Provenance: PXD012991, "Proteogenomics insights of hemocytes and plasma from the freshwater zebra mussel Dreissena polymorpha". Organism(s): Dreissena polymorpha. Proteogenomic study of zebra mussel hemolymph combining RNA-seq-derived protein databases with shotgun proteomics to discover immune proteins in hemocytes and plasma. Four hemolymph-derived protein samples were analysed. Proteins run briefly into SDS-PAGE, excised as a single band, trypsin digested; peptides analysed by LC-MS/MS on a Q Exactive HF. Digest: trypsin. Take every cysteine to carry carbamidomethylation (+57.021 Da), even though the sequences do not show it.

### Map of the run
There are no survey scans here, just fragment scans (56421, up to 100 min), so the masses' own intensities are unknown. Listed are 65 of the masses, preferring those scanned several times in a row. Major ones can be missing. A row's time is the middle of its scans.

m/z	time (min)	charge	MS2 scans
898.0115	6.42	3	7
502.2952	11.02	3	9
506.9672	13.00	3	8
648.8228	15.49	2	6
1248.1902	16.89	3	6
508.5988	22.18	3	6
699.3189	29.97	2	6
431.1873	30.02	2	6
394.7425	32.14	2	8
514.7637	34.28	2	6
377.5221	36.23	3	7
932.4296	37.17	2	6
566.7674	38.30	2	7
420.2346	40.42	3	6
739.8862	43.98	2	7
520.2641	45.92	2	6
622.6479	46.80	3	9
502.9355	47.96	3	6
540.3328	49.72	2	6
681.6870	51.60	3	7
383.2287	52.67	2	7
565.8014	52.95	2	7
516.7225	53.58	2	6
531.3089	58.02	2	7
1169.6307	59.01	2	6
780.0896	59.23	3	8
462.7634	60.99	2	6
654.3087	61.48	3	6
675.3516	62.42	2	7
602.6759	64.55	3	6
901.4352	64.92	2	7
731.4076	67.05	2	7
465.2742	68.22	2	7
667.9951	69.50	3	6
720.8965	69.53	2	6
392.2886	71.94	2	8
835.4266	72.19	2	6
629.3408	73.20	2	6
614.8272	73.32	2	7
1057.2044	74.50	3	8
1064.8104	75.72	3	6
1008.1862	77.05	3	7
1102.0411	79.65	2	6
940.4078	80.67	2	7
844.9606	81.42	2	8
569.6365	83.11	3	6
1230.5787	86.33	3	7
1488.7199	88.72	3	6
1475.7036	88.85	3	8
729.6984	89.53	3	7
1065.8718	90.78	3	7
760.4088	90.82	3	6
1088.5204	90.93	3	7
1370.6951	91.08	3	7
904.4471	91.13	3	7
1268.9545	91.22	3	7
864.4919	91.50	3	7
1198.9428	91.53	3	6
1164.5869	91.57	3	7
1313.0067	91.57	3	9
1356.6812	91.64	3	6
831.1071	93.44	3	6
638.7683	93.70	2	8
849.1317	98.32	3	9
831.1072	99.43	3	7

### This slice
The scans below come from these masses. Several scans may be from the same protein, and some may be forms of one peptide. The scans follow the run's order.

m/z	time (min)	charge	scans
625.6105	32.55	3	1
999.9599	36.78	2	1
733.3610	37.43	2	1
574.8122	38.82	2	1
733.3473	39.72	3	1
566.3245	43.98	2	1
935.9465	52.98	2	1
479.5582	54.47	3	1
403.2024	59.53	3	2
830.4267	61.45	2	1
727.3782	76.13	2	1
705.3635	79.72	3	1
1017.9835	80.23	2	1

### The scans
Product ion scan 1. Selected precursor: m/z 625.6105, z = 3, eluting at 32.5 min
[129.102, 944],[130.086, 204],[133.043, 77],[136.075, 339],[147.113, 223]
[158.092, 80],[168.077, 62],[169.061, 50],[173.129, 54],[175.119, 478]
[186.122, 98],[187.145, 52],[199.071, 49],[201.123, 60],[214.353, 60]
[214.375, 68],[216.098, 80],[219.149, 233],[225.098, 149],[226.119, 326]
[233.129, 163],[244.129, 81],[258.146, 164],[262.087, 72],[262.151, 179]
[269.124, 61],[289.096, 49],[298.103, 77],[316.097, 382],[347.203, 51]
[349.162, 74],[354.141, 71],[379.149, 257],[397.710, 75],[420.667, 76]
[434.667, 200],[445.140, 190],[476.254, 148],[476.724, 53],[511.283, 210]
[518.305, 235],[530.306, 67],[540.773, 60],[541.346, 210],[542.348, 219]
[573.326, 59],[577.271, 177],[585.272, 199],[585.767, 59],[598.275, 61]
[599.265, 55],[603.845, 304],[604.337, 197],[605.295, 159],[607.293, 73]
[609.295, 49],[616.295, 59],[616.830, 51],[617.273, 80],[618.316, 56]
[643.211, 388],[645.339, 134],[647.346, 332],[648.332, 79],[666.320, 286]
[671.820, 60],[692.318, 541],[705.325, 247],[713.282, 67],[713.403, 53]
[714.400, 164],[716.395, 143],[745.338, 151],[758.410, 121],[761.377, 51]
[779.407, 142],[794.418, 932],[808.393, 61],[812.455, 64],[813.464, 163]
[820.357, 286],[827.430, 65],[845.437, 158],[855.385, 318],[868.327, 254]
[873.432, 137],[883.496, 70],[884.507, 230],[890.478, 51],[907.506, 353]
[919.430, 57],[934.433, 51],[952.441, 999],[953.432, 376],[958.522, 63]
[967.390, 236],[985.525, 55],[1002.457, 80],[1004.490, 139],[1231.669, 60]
What it could be:
#1 QGEM[+15.9949]AFDKPYSEETAR 99%
Source protein: AAA+ ATPase domain-containing protein (DPMN_169694, A0A9D4DVQ0)
Peak annotations: imm. Y 136.075, a(2) 158.092, b(2)-H2O 168.077, b(2)-NH3 169.061, y(1) 175.119, b(3)-NH3 298.103, y(3) 347.203, b(4)-NH3 445.140, y(4) 476.254, y(8)++ 476.724, y(9)++ 540.773, y(10)++ 598.275, y(5) 605.295, y(11)++ 671.820, y(6) 692.318, y(7) 855.385, y(8)-H2O 934.433, y(8) 952.441

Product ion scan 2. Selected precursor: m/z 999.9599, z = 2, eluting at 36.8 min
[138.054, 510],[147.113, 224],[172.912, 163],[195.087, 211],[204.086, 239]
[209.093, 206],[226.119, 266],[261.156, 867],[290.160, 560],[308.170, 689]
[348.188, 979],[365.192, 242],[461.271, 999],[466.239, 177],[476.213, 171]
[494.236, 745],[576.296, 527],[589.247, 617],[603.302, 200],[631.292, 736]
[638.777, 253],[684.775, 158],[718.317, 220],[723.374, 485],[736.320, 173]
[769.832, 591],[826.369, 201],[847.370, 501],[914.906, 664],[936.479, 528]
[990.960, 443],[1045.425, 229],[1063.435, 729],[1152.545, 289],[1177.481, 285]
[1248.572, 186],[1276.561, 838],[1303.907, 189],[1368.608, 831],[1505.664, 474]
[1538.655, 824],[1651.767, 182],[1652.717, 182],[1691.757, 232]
What it could be:
#1 GIHGEHSESEGGVFDLSNK 99%
Source protein: Arginine kinase (DPMN_045310, A0A9D4I1A3)
Peak annotations: y(1) 147.113, int HG 195.087, y(2) 261.156, b(3)-H2O 290.160, b(3) 308.170, y(3) 348.188, b(4) 365.192, y(4) 461.271, a(5) 466.239, b(5) 494.236, y(5) 576.296, b(12)++ 589.247, a(6) 603.302, b(6) 631.292, b(13)++ 638.777, b(7) 718.317, y(6) 723.374, b(15)++ 769.832, b(16)++ 826.369, b(8) 847.370, y(17)++ 914.906, y(9) 936.479, p-H2O++ 990.960, b(10)-H2O 1045.425, b(10) 1063.435, y(11) 1152.545, b(12) 1177.481, b(13) 1276.561, y(13) 1368.608, y(14) 1505.664, b(15) 1538.655, b(16) 1651.767, y(16) 1691.757

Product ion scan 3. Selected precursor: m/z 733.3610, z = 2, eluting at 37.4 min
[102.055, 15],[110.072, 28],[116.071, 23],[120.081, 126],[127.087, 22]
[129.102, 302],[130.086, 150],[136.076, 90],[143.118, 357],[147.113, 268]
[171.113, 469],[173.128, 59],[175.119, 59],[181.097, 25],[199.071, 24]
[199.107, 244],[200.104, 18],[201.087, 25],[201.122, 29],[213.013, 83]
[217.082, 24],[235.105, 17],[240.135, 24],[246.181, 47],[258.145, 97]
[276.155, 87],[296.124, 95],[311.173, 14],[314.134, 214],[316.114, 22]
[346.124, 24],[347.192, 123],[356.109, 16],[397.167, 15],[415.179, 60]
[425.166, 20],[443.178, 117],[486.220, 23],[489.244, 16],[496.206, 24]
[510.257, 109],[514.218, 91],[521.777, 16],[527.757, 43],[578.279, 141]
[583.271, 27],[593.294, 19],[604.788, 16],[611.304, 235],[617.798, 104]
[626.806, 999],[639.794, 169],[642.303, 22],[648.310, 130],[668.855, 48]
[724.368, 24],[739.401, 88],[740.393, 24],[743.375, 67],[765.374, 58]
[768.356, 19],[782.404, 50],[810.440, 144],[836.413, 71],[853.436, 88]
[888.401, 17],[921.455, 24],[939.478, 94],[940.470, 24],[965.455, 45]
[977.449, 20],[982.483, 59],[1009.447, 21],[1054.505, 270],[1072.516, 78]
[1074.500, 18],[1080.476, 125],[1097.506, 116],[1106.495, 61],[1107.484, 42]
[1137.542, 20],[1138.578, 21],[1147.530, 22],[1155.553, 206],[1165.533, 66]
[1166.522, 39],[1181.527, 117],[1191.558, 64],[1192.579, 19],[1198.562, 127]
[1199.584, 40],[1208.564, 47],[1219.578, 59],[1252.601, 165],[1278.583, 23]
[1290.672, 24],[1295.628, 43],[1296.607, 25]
What it could be: no confident match

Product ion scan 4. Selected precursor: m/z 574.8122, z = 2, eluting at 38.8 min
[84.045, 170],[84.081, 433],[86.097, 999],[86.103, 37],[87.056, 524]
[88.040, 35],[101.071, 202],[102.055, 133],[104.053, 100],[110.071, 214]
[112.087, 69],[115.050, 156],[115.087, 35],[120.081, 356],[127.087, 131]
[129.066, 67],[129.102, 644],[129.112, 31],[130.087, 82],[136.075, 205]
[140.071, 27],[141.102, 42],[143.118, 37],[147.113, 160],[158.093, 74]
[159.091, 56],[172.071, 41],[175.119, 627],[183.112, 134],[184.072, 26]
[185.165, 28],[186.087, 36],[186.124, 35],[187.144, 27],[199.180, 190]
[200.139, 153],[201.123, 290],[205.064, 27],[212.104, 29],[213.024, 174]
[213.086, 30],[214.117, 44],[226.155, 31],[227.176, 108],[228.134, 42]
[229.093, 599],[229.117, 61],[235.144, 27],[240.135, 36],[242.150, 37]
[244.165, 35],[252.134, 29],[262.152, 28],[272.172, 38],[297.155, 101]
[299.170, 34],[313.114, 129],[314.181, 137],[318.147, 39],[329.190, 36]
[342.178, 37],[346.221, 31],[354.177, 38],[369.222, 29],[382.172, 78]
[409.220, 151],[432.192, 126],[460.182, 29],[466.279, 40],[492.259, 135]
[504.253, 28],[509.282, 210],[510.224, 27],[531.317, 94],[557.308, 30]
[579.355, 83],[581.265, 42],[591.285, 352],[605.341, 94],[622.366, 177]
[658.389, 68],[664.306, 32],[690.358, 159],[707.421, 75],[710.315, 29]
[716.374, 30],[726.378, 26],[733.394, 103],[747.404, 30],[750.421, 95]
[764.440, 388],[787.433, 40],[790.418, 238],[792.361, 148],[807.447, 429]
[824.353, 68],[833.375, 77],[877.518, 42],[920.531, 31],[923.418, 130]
What it could be:
#1 GGNLGQIYK[+43.0058]R 90%
Source protein: Arginine kinase (DPMN_045310, A0A9D4I1A3)
Peak annotations: imm. Q-NH3 84.045, imm. L/I 86.097, a(2) 87.056, imm. Q 101.071, imm. R-NH3 112.087, b(2) 115.050, imm. R 129.112, imm. Y 136.075, y(1)-NH3 158.093, y(1) 175.119, b(3) 229.093, int LGQ 299.170, a(4) 314.181, y(2)-NH3 329.190, b(4) 342.178, y(2) 346.221, b(5)-NH3 382.172, y(3)-NH3 492.259, y(3) 509.282, y(4)-NH3 605.341, y(4) 622.366, y(5)-NH3 733.394, y(5) 750.421, y(6)-NH3 790.418, y(6) 807.447, y(7) 920.531

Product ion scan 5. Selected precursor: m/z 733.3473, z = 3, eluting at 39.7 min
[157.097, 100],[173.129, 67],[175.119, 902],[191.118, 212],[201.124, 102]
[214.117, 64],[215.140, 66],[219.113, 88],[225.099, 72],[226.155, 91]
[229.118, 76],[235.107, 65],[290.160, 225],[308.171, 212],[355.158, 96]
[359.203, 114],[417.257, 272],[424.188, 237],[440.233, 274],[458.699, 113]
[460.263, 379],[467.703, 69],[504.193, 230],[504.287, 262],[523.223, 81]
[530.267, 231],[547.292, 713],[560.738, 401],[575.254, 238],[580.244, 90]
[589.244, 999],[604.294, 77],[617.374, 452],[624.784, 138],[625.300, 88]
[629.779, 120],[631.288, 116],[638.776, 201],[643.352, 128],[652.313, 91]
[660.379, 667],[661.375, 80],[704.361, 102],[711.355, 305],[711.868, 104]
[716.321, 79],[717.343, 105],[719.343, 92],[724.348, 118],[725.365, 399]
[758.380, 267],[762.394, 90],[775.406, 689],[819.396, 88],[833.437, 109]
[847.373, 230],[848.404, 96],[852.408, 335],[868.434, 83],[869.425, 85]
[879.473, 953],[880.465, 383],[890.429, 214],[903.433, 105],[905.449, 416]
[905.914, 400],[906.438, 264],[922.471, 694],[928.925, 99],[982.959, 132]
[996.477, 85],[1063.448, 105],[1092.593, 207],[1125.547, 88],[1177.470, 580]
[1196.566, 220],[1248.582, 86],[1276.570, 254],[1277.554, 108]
Against scan 2, the neutral mass is about 199.11 Da heavier. The peaks in common include that scan's b(3), b(6), b(8), b(10), b(12), b(12)++, b(13) and b(13)++. Shifted by that mass: that scan's y(2) to 460.263 (y(3) here), y(3) to 547.292 (y(4) here), y(4) to 660.379 (y(5) here), y(5) to 775.406 (y(6) here), y(6) to 922.471 (y(7) here).
What it could be:
#1 GIHGEHSESEGGVFDLSNK[+43.0058]R 90%
Source protein: Arginine kinase (DPMN_045310, A0A9D4I1A3)
Peak annotations: int GV 157.097, int LS-CO 173.129, y(1) 175.119, int LS 201.124, int GGV 214.117, int HS 225.099, int DL 229.118, b(3)-H2O 290.160, b(3) 308.171, b(8)++ 424.188, b(9)-H2O++ 458.699, y(3) 460.263, b(9)++ 467.703, b(10)-H2O++ 523.223, y(4)-NH3 530.267, y(4) 547.292, b(11)++ 560.738, b(12)-H2O++ 580.244, b(12)++ 589.244, b(13)-H2O++ 629.779, b(6) 631.288, b(13)++ 638.776, y(5)-NH3 643.352, y(5) 660.379, y(6)-NH3 758.380, y(6) 775.406, b(8) 847.373, y(7)-NH3 905.449, y(7) 922.471, b(10) 1063.448, b(12) 1177.470, b(13) 1276.570

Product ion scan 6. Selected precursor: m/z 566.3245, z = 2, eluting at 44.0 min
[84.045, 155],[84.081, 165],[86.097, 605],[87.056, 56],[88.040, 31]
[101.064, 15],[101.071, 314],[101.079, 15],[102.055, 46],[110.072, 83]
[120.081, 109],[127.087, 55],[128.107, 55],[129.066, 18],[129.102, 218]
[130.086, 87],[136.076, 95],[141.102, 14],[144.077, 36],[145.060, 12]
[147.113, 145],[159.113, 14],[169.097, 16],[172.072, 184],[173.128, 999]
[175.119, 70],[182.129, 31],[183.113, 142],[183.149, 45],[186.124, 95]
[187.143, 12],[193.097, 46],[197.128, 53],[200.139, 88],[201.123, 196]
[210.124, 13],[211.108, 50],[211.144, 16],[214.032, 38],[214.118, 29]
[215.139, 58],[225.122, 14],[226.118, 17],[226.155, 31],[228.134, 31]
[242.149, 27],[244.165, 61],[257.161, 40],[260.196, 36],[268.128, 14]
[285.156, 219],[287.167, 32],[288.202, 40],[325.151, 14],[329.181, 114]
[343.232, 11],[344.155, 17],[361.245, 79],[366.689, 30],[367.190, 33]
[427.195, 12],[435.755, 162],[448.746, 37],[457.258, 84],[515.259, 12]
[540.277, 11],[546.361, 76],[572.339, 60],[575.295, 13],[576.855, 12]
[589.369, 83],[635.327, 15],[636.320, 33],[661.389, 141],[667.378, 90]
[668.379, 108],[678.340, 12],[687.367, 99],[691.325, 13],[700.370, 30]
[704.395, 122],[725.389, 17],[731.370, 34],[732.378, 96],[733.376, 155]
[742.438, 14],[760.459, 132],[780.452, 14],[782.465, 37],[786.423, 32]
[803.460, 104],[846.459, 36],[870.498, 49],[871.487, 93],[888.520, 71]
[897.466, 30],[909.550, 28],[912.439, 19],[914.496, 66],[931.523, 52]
What it could be:
#1 SIQVDGK[+43.0058]TIK 90%
Source protein: Ras-related protein Rab-11A (DPMN_038394, A0A9D4MGM6)
Peak annotations: imm. Q-NH3 84.045, imm. K-NH3 84.081, imm. L/I 86.097, imm. D 88.040, imm. Q 101.071, y(1)-H2O 129.102, y(1)-NH3 130.086, y(1) 147.113, a(2) 173.128, b(2)-H2O 183.113, int TI-CO 187.143, int TI-H2O 197.128, int QV-CO 200.139, b(2) 201.123, int TI 215.139, int QV 228.134, int IQ 242.149, y(2) 260.196, b(3) 329.181, y(3)-H2O 343.232, int DGK[+43.0058] 344.155, y(3) 361.245, y(8)-H2O++ 457.258, y(5)-NH3 572.339, y(5) 589.369, y(6)-NH3 687.367, y(6) 704.395, y(7) 803.460, y(8)-NH3 914.496, y(8) 931.523

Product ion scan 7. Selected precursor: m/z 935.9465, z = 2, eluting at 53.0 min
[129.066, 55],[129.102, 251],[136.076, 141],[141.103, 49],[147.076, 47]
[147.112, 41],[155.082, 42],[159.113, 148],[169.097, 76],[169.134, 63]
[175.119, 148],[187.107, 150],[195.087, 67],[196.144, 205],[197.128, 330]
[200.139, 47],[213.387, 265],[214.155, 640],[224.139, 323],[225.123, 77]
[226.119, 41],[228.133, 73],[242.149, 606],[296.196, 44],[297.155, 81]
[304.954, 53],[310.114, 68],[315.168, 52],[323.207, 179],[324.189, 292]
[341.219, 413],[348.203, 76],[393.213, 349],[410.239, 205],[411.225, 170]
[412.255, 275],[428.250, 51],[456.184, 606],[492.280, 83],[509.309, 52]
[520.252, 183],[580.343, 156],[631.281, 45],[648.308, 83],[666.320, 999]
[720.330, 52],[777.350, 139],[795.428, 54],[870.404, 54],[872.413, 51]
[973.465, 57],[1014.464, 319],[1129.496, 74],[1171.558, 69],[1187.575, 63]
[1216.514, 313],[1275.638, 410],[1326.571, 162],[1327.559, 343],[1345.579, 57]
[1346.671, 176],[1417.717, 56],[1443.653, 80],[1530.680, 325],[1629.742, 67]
What it could be:
#1 QLVSVQSN[+0.9840]GYQPLHGDQ 99%
Source protein: Uncharacterized protein (DPMN_107034, A0A9D4K644)
Peak annotations: y(1)-H2O 129.066, imm. Y 136.076, y(1) 147.076, int VS-CO 159.113, int VS-H2O 169.097, int VS 187.107, int HG 195.087, int VQ-CO 200.139, a(2) 214.155, b(2)-H2O 224.139, b(2)-NH3 225.123, int QP 226.119, int VQ 228.133, b(2) 242.149, int SVQ-H2O 297.155, int HGD 310.114, int SVQ 315.168, b(3)-H2O 323.207, b(3)-NH3 324.189, b(3) 341.219, int PLH 348.203, b(4)-H2O 410.239, b(4)-NH3 411.225, b(4) 428.250, y(4) 456.184, b(5)-H2O 509.309, int PLHGD 520.252, y(6)-H2O 648.308, y(6) 666.320, y(7)-NH3 777.350, y(9) 1014.464, y(10) 1129.496, b(11)-H2O 1187.575, y(11) 1216.514, y(12)-H2O 1326.571, y(12)-NH3 1327.559, y(13) 1443.653, y(14) 1530.680, y(15) 1629.742

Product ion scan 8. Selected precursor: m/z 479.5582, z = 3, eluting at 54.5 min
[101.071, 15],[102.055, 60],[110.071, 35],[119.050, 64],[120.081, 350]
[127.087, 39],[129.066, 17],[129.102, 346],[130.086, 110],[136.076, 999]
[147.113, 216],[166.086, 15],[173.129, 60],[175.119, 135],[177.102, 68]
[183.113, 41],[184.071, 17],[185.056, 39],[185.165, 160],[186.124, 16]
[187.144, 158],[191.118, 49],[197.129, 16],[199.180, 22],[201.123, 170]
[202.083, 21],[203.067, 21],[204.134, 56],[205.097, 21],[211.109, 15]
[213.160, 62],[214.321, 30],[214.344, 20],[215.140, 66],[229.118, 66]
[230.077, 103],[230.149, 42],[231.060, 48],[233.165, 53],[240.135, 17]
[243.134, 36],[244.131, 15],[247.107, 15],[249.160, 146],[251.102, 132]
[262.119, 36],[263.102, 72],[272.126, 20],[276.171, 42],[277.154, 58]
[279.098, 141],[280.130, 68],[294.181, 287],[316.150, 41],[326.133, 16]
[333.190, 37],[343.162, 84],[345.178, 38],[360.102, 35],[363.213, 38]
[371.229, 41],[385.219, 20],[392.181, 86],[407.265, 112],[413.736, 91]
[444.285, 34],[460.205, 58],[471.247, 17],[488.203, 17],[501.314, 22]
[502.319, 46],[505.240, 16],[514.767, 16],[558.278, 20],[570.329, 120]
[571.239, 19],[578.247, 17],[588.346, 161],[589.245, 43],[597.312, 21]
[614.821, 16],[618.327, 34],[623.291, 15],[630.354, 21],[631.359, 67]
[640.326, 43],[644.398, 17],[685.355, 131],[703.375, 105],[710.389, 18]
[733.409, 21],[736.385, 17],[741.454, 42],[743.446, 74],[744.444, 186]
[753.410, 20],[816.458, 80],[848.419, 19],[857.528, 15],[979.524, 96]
What it could be:
#1 TKDDEYDYLFK 99%
Source protein: Ras-related protein Rab-11A (DPMN_038394, A0A9D4MGM6)
Peak annotations: imm. E 102.055, imm. F 120.081, y(1)-H2O 129.102, y(1)-NH3 130.086, imm. Y 136.076, y(1) 147.113, y(3)++ 204.134, b(2) 230.149, y(2)-H2O 276.171, y(2)-NH3 277.154, y(2) 294.181, b(3) 345.178, int DDE 360.102, int DYL 392.181, y(3) 407.265, b(4) 460.205, y(4) 570.329, b(5)-H2O 571.239, b(5) 589.245, y(5) 685.355, y(6) 848.419

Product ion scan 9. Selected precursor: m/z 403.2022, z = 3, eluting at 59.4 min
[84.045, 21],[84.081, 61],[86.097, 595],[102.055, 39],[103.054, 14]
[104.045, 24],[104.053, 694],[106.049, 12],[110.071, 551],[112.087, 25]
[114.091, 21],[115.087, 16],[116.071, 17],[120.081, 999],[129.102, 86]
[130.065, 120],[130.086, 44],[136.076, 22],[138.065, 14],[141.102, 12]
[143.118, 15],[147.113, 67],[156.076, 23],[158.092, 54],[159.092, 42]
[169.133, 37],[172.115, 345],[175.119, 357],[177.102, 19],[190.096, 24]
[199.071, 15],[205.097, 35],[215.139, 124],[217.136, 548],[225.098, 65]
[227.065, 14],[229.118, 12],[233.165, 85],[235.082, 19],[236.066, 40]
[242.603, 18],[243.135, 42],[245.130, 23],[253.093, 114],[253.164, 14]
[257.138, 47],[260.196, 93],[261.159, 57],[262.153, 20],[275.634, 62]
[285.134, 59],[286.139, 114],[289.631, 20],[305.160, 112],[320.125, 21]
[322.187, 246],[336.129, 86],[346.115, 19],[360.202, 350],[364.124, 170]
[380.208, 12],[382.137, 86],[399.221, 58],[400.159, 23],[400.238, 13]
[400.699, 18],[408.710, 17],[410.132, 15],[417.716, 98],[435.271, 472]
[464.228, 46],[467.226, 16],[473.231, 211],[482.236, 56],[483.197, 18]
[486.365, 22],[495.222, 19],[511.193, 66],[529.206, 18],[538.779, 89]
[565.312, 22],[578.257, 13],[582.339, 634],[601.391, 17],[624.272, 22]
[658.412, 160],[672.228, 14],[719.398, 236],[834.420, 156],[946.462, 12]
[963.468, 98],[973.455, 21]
What it could be:
#1 MIEDHFLFR 99%
Source protein: Arginine kinase (DPMN_045310, A0A9D4I1A3)
Peak annotations: imm. E-H2O 84.045, imm. L/I 86.097, imm. E 102.055, imm. M 104.053, imm. H 110.071, imm. R-NH3 112.087, imm. F 120.081, y(1)-NH3 158.092, y(1) 175.119, int IE-CO 215.139, a(2) 217.136, int DH-CO 225.098, int FL-CO 233.165, int IE 243.135, b(2) 245.130, int DH 253.093, int HF-CO 257.138, int FL 261.159, int HF 285.134, y(2)-NH3 305.160, y(2) 322.187, y(5)++ 360.202, int EDH-H2O 364.124, int EDH 382.137, int DHF 400.159, y(6)-H2O++ 408.710, y(6)++ 417.716, y(3) 435.271, y(7)-H2O++ 473.231, y(7)++ 482.236, int IEDH 495.222, int EDHF 529.206, y(8)++ 538.779, y(4)-NH3 565.312, y(4) 582.339, y(5) 719.398, y(6) 834.420, y(7) 963.468

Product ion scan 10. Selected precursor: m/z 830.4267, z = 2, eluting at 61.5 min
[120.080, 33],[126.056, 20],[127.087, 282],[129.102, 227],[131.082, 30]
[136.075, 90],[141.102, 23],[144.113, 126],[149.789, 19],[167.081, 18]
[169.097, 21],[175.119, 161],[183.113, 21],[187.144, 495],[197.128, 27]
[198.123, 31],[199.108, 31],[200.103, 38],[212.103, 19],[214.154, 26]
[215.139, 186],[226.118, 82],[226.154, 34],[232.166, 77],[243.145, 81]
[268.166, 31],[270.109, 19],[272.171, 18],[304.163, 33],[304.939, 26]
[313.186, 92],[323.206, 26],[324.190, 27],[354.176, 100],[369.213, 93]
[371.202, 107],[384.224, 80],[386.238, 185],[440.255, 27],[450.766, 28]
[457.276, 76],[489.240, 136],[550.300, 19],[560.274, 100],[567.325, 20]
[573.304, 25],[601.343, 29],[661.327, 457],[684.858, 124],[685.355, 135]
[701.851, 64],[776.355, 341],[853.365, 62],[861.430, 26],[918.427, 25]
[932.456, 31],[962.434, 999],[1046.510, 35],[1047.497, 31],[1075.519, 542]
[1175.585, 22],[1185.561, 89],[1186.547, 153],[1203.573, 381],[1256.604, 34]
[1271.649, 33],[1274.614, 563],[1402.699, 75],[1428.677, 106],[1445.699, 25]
What it could be:
#1 TIK[+43.0058]AQIWDTAGQER 90%
Source protein: Ras-related protein Rab-11A (DPMN_038394, A0A9D4MGM6)
Peak annotations: y(1) 175.119, a(2) 187.144, b(2)-H2O 197.128, int AQ 200.103, b(2) 215.139, int K[+43.0058]A 243.145, y(2) 304.163, int AQI 313.186, b(3)-NH3 369.213, int K[+43.0058]AQ 371.202, b(3) 386.238, b(4)-NH3 440.255, b(4) 457.276, y(4) 489.240, y(5) 560.274, b(5)-H2O 567.325, y(6) 661.327, y(7) 776.355, y(8) 962.434, y(9) 1075.519, y(10)-H2O 1185.561, y(10)-NH3 1186.547, y(10) 1203.573, y(11)-H2O 1256.604, y(11) 1274.614, y(12)-NH3 1428.677, y(12) 1445.699

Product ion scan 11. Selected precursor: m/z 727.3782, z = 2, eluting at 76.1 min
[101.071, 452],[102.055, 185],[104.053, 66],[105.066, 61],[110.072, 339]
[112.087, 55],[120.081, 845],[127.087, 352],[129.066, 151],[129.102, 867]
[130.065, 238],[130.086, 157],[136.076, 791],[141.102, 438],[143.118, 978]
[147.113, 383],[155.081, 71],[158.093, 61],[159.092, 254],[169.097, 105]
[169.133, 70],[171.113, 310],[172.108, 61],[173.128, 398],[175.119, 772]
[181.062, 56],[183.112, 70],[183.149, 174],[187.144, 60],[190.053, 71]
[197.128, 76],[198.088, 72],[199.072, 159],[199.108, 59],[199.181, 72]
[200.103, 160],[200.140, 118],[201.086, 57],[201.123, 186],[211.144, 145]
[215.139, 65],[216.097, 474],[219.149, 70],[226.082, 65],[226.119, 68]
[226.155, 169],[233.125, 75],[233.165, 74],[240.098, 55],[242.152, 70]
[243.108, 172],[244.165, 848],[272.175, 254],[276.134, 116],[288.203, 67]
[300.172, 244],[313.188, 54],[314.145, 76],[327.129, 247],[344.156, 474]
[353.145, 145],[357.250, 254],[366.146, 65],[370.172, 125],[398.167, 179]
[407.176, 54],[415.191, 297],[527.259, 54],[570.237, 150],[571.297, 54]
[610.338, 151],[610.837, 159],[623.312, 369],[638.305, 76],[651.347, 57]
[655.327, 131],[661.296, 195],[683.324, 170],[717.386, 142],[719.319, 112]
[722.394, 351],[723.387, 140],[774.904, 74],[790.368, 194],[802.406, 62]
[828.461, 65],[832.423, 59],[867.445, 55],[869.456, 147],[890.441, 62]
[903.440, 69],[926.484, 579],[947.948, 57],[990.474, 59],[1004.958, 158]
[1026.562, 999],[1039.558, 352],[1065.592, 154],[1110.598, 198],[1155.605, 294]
What it could be:
#1 TNQALGFAMYLPK 99%
Source protein: AAA+ ATPase domain-containing protein (DPMN_169694, A0A9D4DVQ0)
Peak annotations: imm. Q 101.071, imm. M 104.053, imm. F 120.081, y(1)-H2O 129.102, y(1)-NH3 130.086, imm. Y 136.076, y(1) 147.113, b(2)-H2O 198.088, b(2)-NH3 199.072, b(2) 216.097, y(2)-H2O 226.155, int ALG 242.152, y(2) 244.165, int GFA 276.134, int QAL 313.188, int NQA 314.145, b(3)-NH3 327.129, b(3) 344.156, y(3) 357.250, int AMY 366.146, b(4)-NH3 398.167, int GFAM 407.176, b(4) 415.191, y(5) 651.347, y(6) 722.394, y(7) 869.456, y(8) 926.484, y(9) 1039.558, y(10) 1110.598

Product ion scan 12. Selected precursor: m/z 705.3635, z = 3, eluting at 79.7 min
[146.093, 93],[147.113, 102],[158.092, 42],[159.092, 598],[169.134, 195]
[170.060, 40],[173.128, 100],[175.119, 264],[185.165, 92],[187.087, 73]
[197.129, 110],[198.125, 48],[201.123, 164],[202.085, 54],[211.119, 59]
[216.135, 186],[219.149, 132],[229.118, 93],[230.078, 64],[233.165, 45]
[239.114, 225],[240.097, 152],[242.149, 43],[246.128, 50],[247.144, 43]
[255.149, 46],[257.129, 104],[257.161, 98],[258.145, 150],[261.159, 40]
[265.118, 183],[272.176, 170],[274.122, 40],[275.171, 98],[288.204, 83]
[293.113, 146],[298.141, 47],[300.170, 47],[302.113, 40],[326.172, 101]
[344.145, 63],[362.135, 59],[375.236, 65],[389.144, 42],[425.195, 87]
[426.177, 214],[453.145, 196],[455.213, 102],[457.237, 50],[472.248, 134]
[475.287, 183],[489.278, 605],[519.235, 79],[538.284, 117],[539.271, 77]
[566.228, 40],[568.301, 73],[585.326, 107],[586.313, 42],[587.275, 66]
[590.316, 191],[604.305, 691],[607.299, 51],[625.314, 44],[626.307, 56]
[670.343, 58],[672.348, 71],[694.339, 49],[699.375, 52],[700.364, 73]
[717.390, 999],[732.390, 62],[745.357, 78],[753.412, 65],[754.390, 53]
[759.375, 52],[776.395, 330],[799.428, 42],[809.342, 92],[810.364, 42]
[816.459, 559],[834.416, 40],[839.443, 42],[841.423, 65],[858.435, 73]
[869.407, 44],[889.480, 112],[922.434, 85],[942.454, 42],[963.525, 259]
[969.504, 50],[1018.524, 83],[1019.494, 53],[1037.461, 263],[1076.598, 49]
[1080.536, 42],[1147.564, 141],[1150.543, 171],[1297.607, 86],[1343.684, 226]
What it could be:
#1 QQWISKPVEELWDSLQK 90%
Source protein: Arginine kinase (DPMN_045310, A0A9D4I1A3)
Peak annotations: y(1) 147.113, imm. W 159.092, b(2)-H2O 239.114, b(2)-NH3 240.097, y(2)-H2O 257.161, y(2)-NH3 258.145, y(2) 275.171, int PVE 326.172, int WDS 389.144, b(3)-H2O 425.195, b(3)-NH3 426.177, int PVEE 455.213, y(4) 475.287, b(4)-H2O 538.284, int PVEEL 568.301, y(5) 590.316, b(10)-H2O++ 604.305, b(5)-H2O 625.314, y(11)++ 672.348, b(6)-H2O 753.412, b(6)-NH3 754.390, y(6)-NH3 759.375, y(6) 776.395, y(7) 889.480, y(8) 1018.524, y(9) 1147.564, y(11) 1343.684
Probable second peptide in the scan: YECLKDLDLFVLDNSIR, 3+, precursor 705.03. Ions: y(1) 175.119, y(2) 288.204, b(2) 293.113, y(3) 375.236, b(3) 453.145, y(4) 489.278, b(4) 566.228, y(6) 717.390, y(7) 816.459, b(7) 922.434, y(8) 963.525, b(8) 1037.461, b(9) 1150.543, b(10) 1297.607

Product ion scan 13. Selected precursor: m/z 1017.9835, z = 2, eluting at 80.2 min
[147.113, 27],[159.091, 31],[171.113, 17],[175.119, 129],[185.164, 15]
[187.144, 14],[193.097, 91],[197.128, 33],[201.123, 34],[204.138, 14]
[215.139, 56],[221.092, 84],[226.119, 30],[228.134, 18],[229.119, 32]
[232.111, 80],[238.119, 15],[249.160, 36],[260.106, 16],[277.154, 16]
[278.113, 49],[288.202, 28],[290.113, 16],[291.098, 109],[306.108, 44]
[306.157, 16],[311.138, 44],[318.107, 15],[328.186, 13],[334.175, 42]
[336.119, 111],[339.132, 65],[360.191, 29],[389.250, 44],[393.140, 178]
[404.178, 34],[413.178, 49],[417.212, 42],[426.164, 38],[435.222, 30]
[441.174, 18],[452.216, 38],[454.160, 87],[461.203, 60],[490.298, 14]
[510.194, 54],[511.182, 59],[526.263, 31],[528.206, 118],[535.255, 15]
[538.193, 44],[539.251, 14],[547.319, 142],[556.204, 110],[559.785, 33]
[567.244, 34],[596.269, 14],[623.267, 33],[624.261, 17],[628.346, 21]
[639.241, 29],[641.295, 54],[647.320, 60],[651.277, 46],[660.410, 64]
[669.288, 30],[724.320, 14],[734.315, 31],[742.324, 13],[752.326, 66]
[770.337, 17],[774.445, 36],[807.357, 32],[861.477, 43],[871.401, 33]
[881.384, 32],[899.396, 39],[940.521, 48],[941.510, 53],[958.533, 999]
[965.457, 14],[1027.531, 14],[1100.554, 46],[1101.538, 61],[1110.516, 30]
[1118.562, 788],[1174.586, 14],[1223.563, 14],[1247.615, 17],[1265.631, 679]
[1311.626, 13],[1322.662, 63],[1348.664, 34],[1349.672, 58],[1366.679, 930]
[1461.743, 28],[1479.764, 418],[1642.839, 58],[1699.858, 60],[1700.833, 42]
What it could be:
#1 DGYGYLTFCPSNLGTTLR 99%
Source protein: Arginine kinase (DPMN_045310, A0A9D4I1A3)
Peak annotations: int LG 171.113, y(1) 175.119, int LT-CO 187.144, int GY-CO 193.097, int LT-H2O 197.128, int LT 215.139, int GY 221.092, int NL 228.134, int YL-CO 249.160, int YL 277.154, int GYG 278.113, y(2) 288.202, b(3)-H2O 318.107, int GYL 334.175, b(3) 336.119, y(3) 389.250, b(4) 393.140, int GYLT 435.222, int GYGY 441.174, y(4) 490.298, a(5) 528.206, b(5)-H2O 538.193, y(5) 547.319, b(5) 556.204, y(10)++ 559.785, a(6) 641.295, b(6)-H2O 651.277, y(6) 660.410, b(6) 669.288, b(7)-H2O 752.326, b(7) 770.337, y(7) 774.445, y(8) 861.477, b(8)-H2O 899.396, y(9)-H2O 940.521, y(9)-NH3 941.510, y(9) 958.533, y(10)-H2O 1100.554, y(10)-NH3 1101.538, y(10) 1118.562, y(11)-H2O 1247.615, y(11) 1265.631, y(12)-H2O 1348.664, y(12) 1366.679, y(13)-H2O 1461.743, y(13) 1479.764, y(14) 1642.839, y(15) 1699.858

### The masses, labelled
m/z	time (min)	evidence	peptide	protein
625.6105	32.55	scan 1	QGEM[+15.9949]AFDKPYSEETAR	AAA+ ATPase domain-containing protein (A0A9D4DVQ0)
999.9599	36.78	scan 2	GIHGEHSESEGGVFDLSNK	Arginine kinase (A0A9D4I1A3)
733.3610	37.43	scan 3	unknown	-
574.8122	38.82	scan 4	GGNLGQIYK[+43.0058]R	Arginine kinase (A0A9D4I1A3)
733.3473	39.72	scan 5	GIHGEHSESEGGVFDLSNK[+43.0058]R	Arginine kinase (A0A9D4I1A3)
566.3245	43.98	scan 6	SIQVDGK[+43.0058]TIK	Ras-related protein Rab-11A (A0A9D4MGM6)
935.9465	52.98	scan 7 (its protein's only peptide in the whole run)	QLVSVQSN[+0.9840]GYQPLHGDQ	Uncharacterized protein (A0A9D4K644) (rests on one peptide)
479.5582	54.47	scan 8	TKDDEYDYLFK	Ras-related protein Rab-11A (A0A9D4MGM6)
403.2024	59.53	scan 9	MIEDHFLFR	Arginine kinase (A0A9D4I1A3)
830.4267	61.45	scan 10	TIK[+43.0058]AQIWDTAGQER	Ras-related protein Rab-11A (A0A9D4MGM6)
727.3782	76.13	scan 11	TNQALGFAMYLPK	AAA+ ATPase domain-containing protein (A0A9D4DVQ0)
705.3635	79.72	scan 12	QQWISKPVEELWDSLQK	Arginine kinase (A0A9D4I1A3)
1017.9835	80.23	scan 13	DGYGYLTFCPSNLGTTLR	Arginine kinase (A0A9D4I1A3)

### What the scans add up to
- Scans 1 and 11: 2 peptides of AAA+ ATPase domain-containing protein (DPMN_169694, A0A9D4DVQ0). These scans cover residues 595-607 and 676-691 of its 799 residues.
- Scans 2, 4, 5, 9, 12 and 13: 6 peptides of Arginine kinase (DPMN_045310, A0A9D4I1A3). These scans cover residues 51-67, 234-242, 289-298, 669-686 and 715-734 of its 765 residues.
- Scans 6, 8 and 10: 3 peptides of Ras-related protein Rab-11A (DPMN_038394, A0A9D4MGM6). These scans cover residues 3-13 and 52-72 of its 216 residues.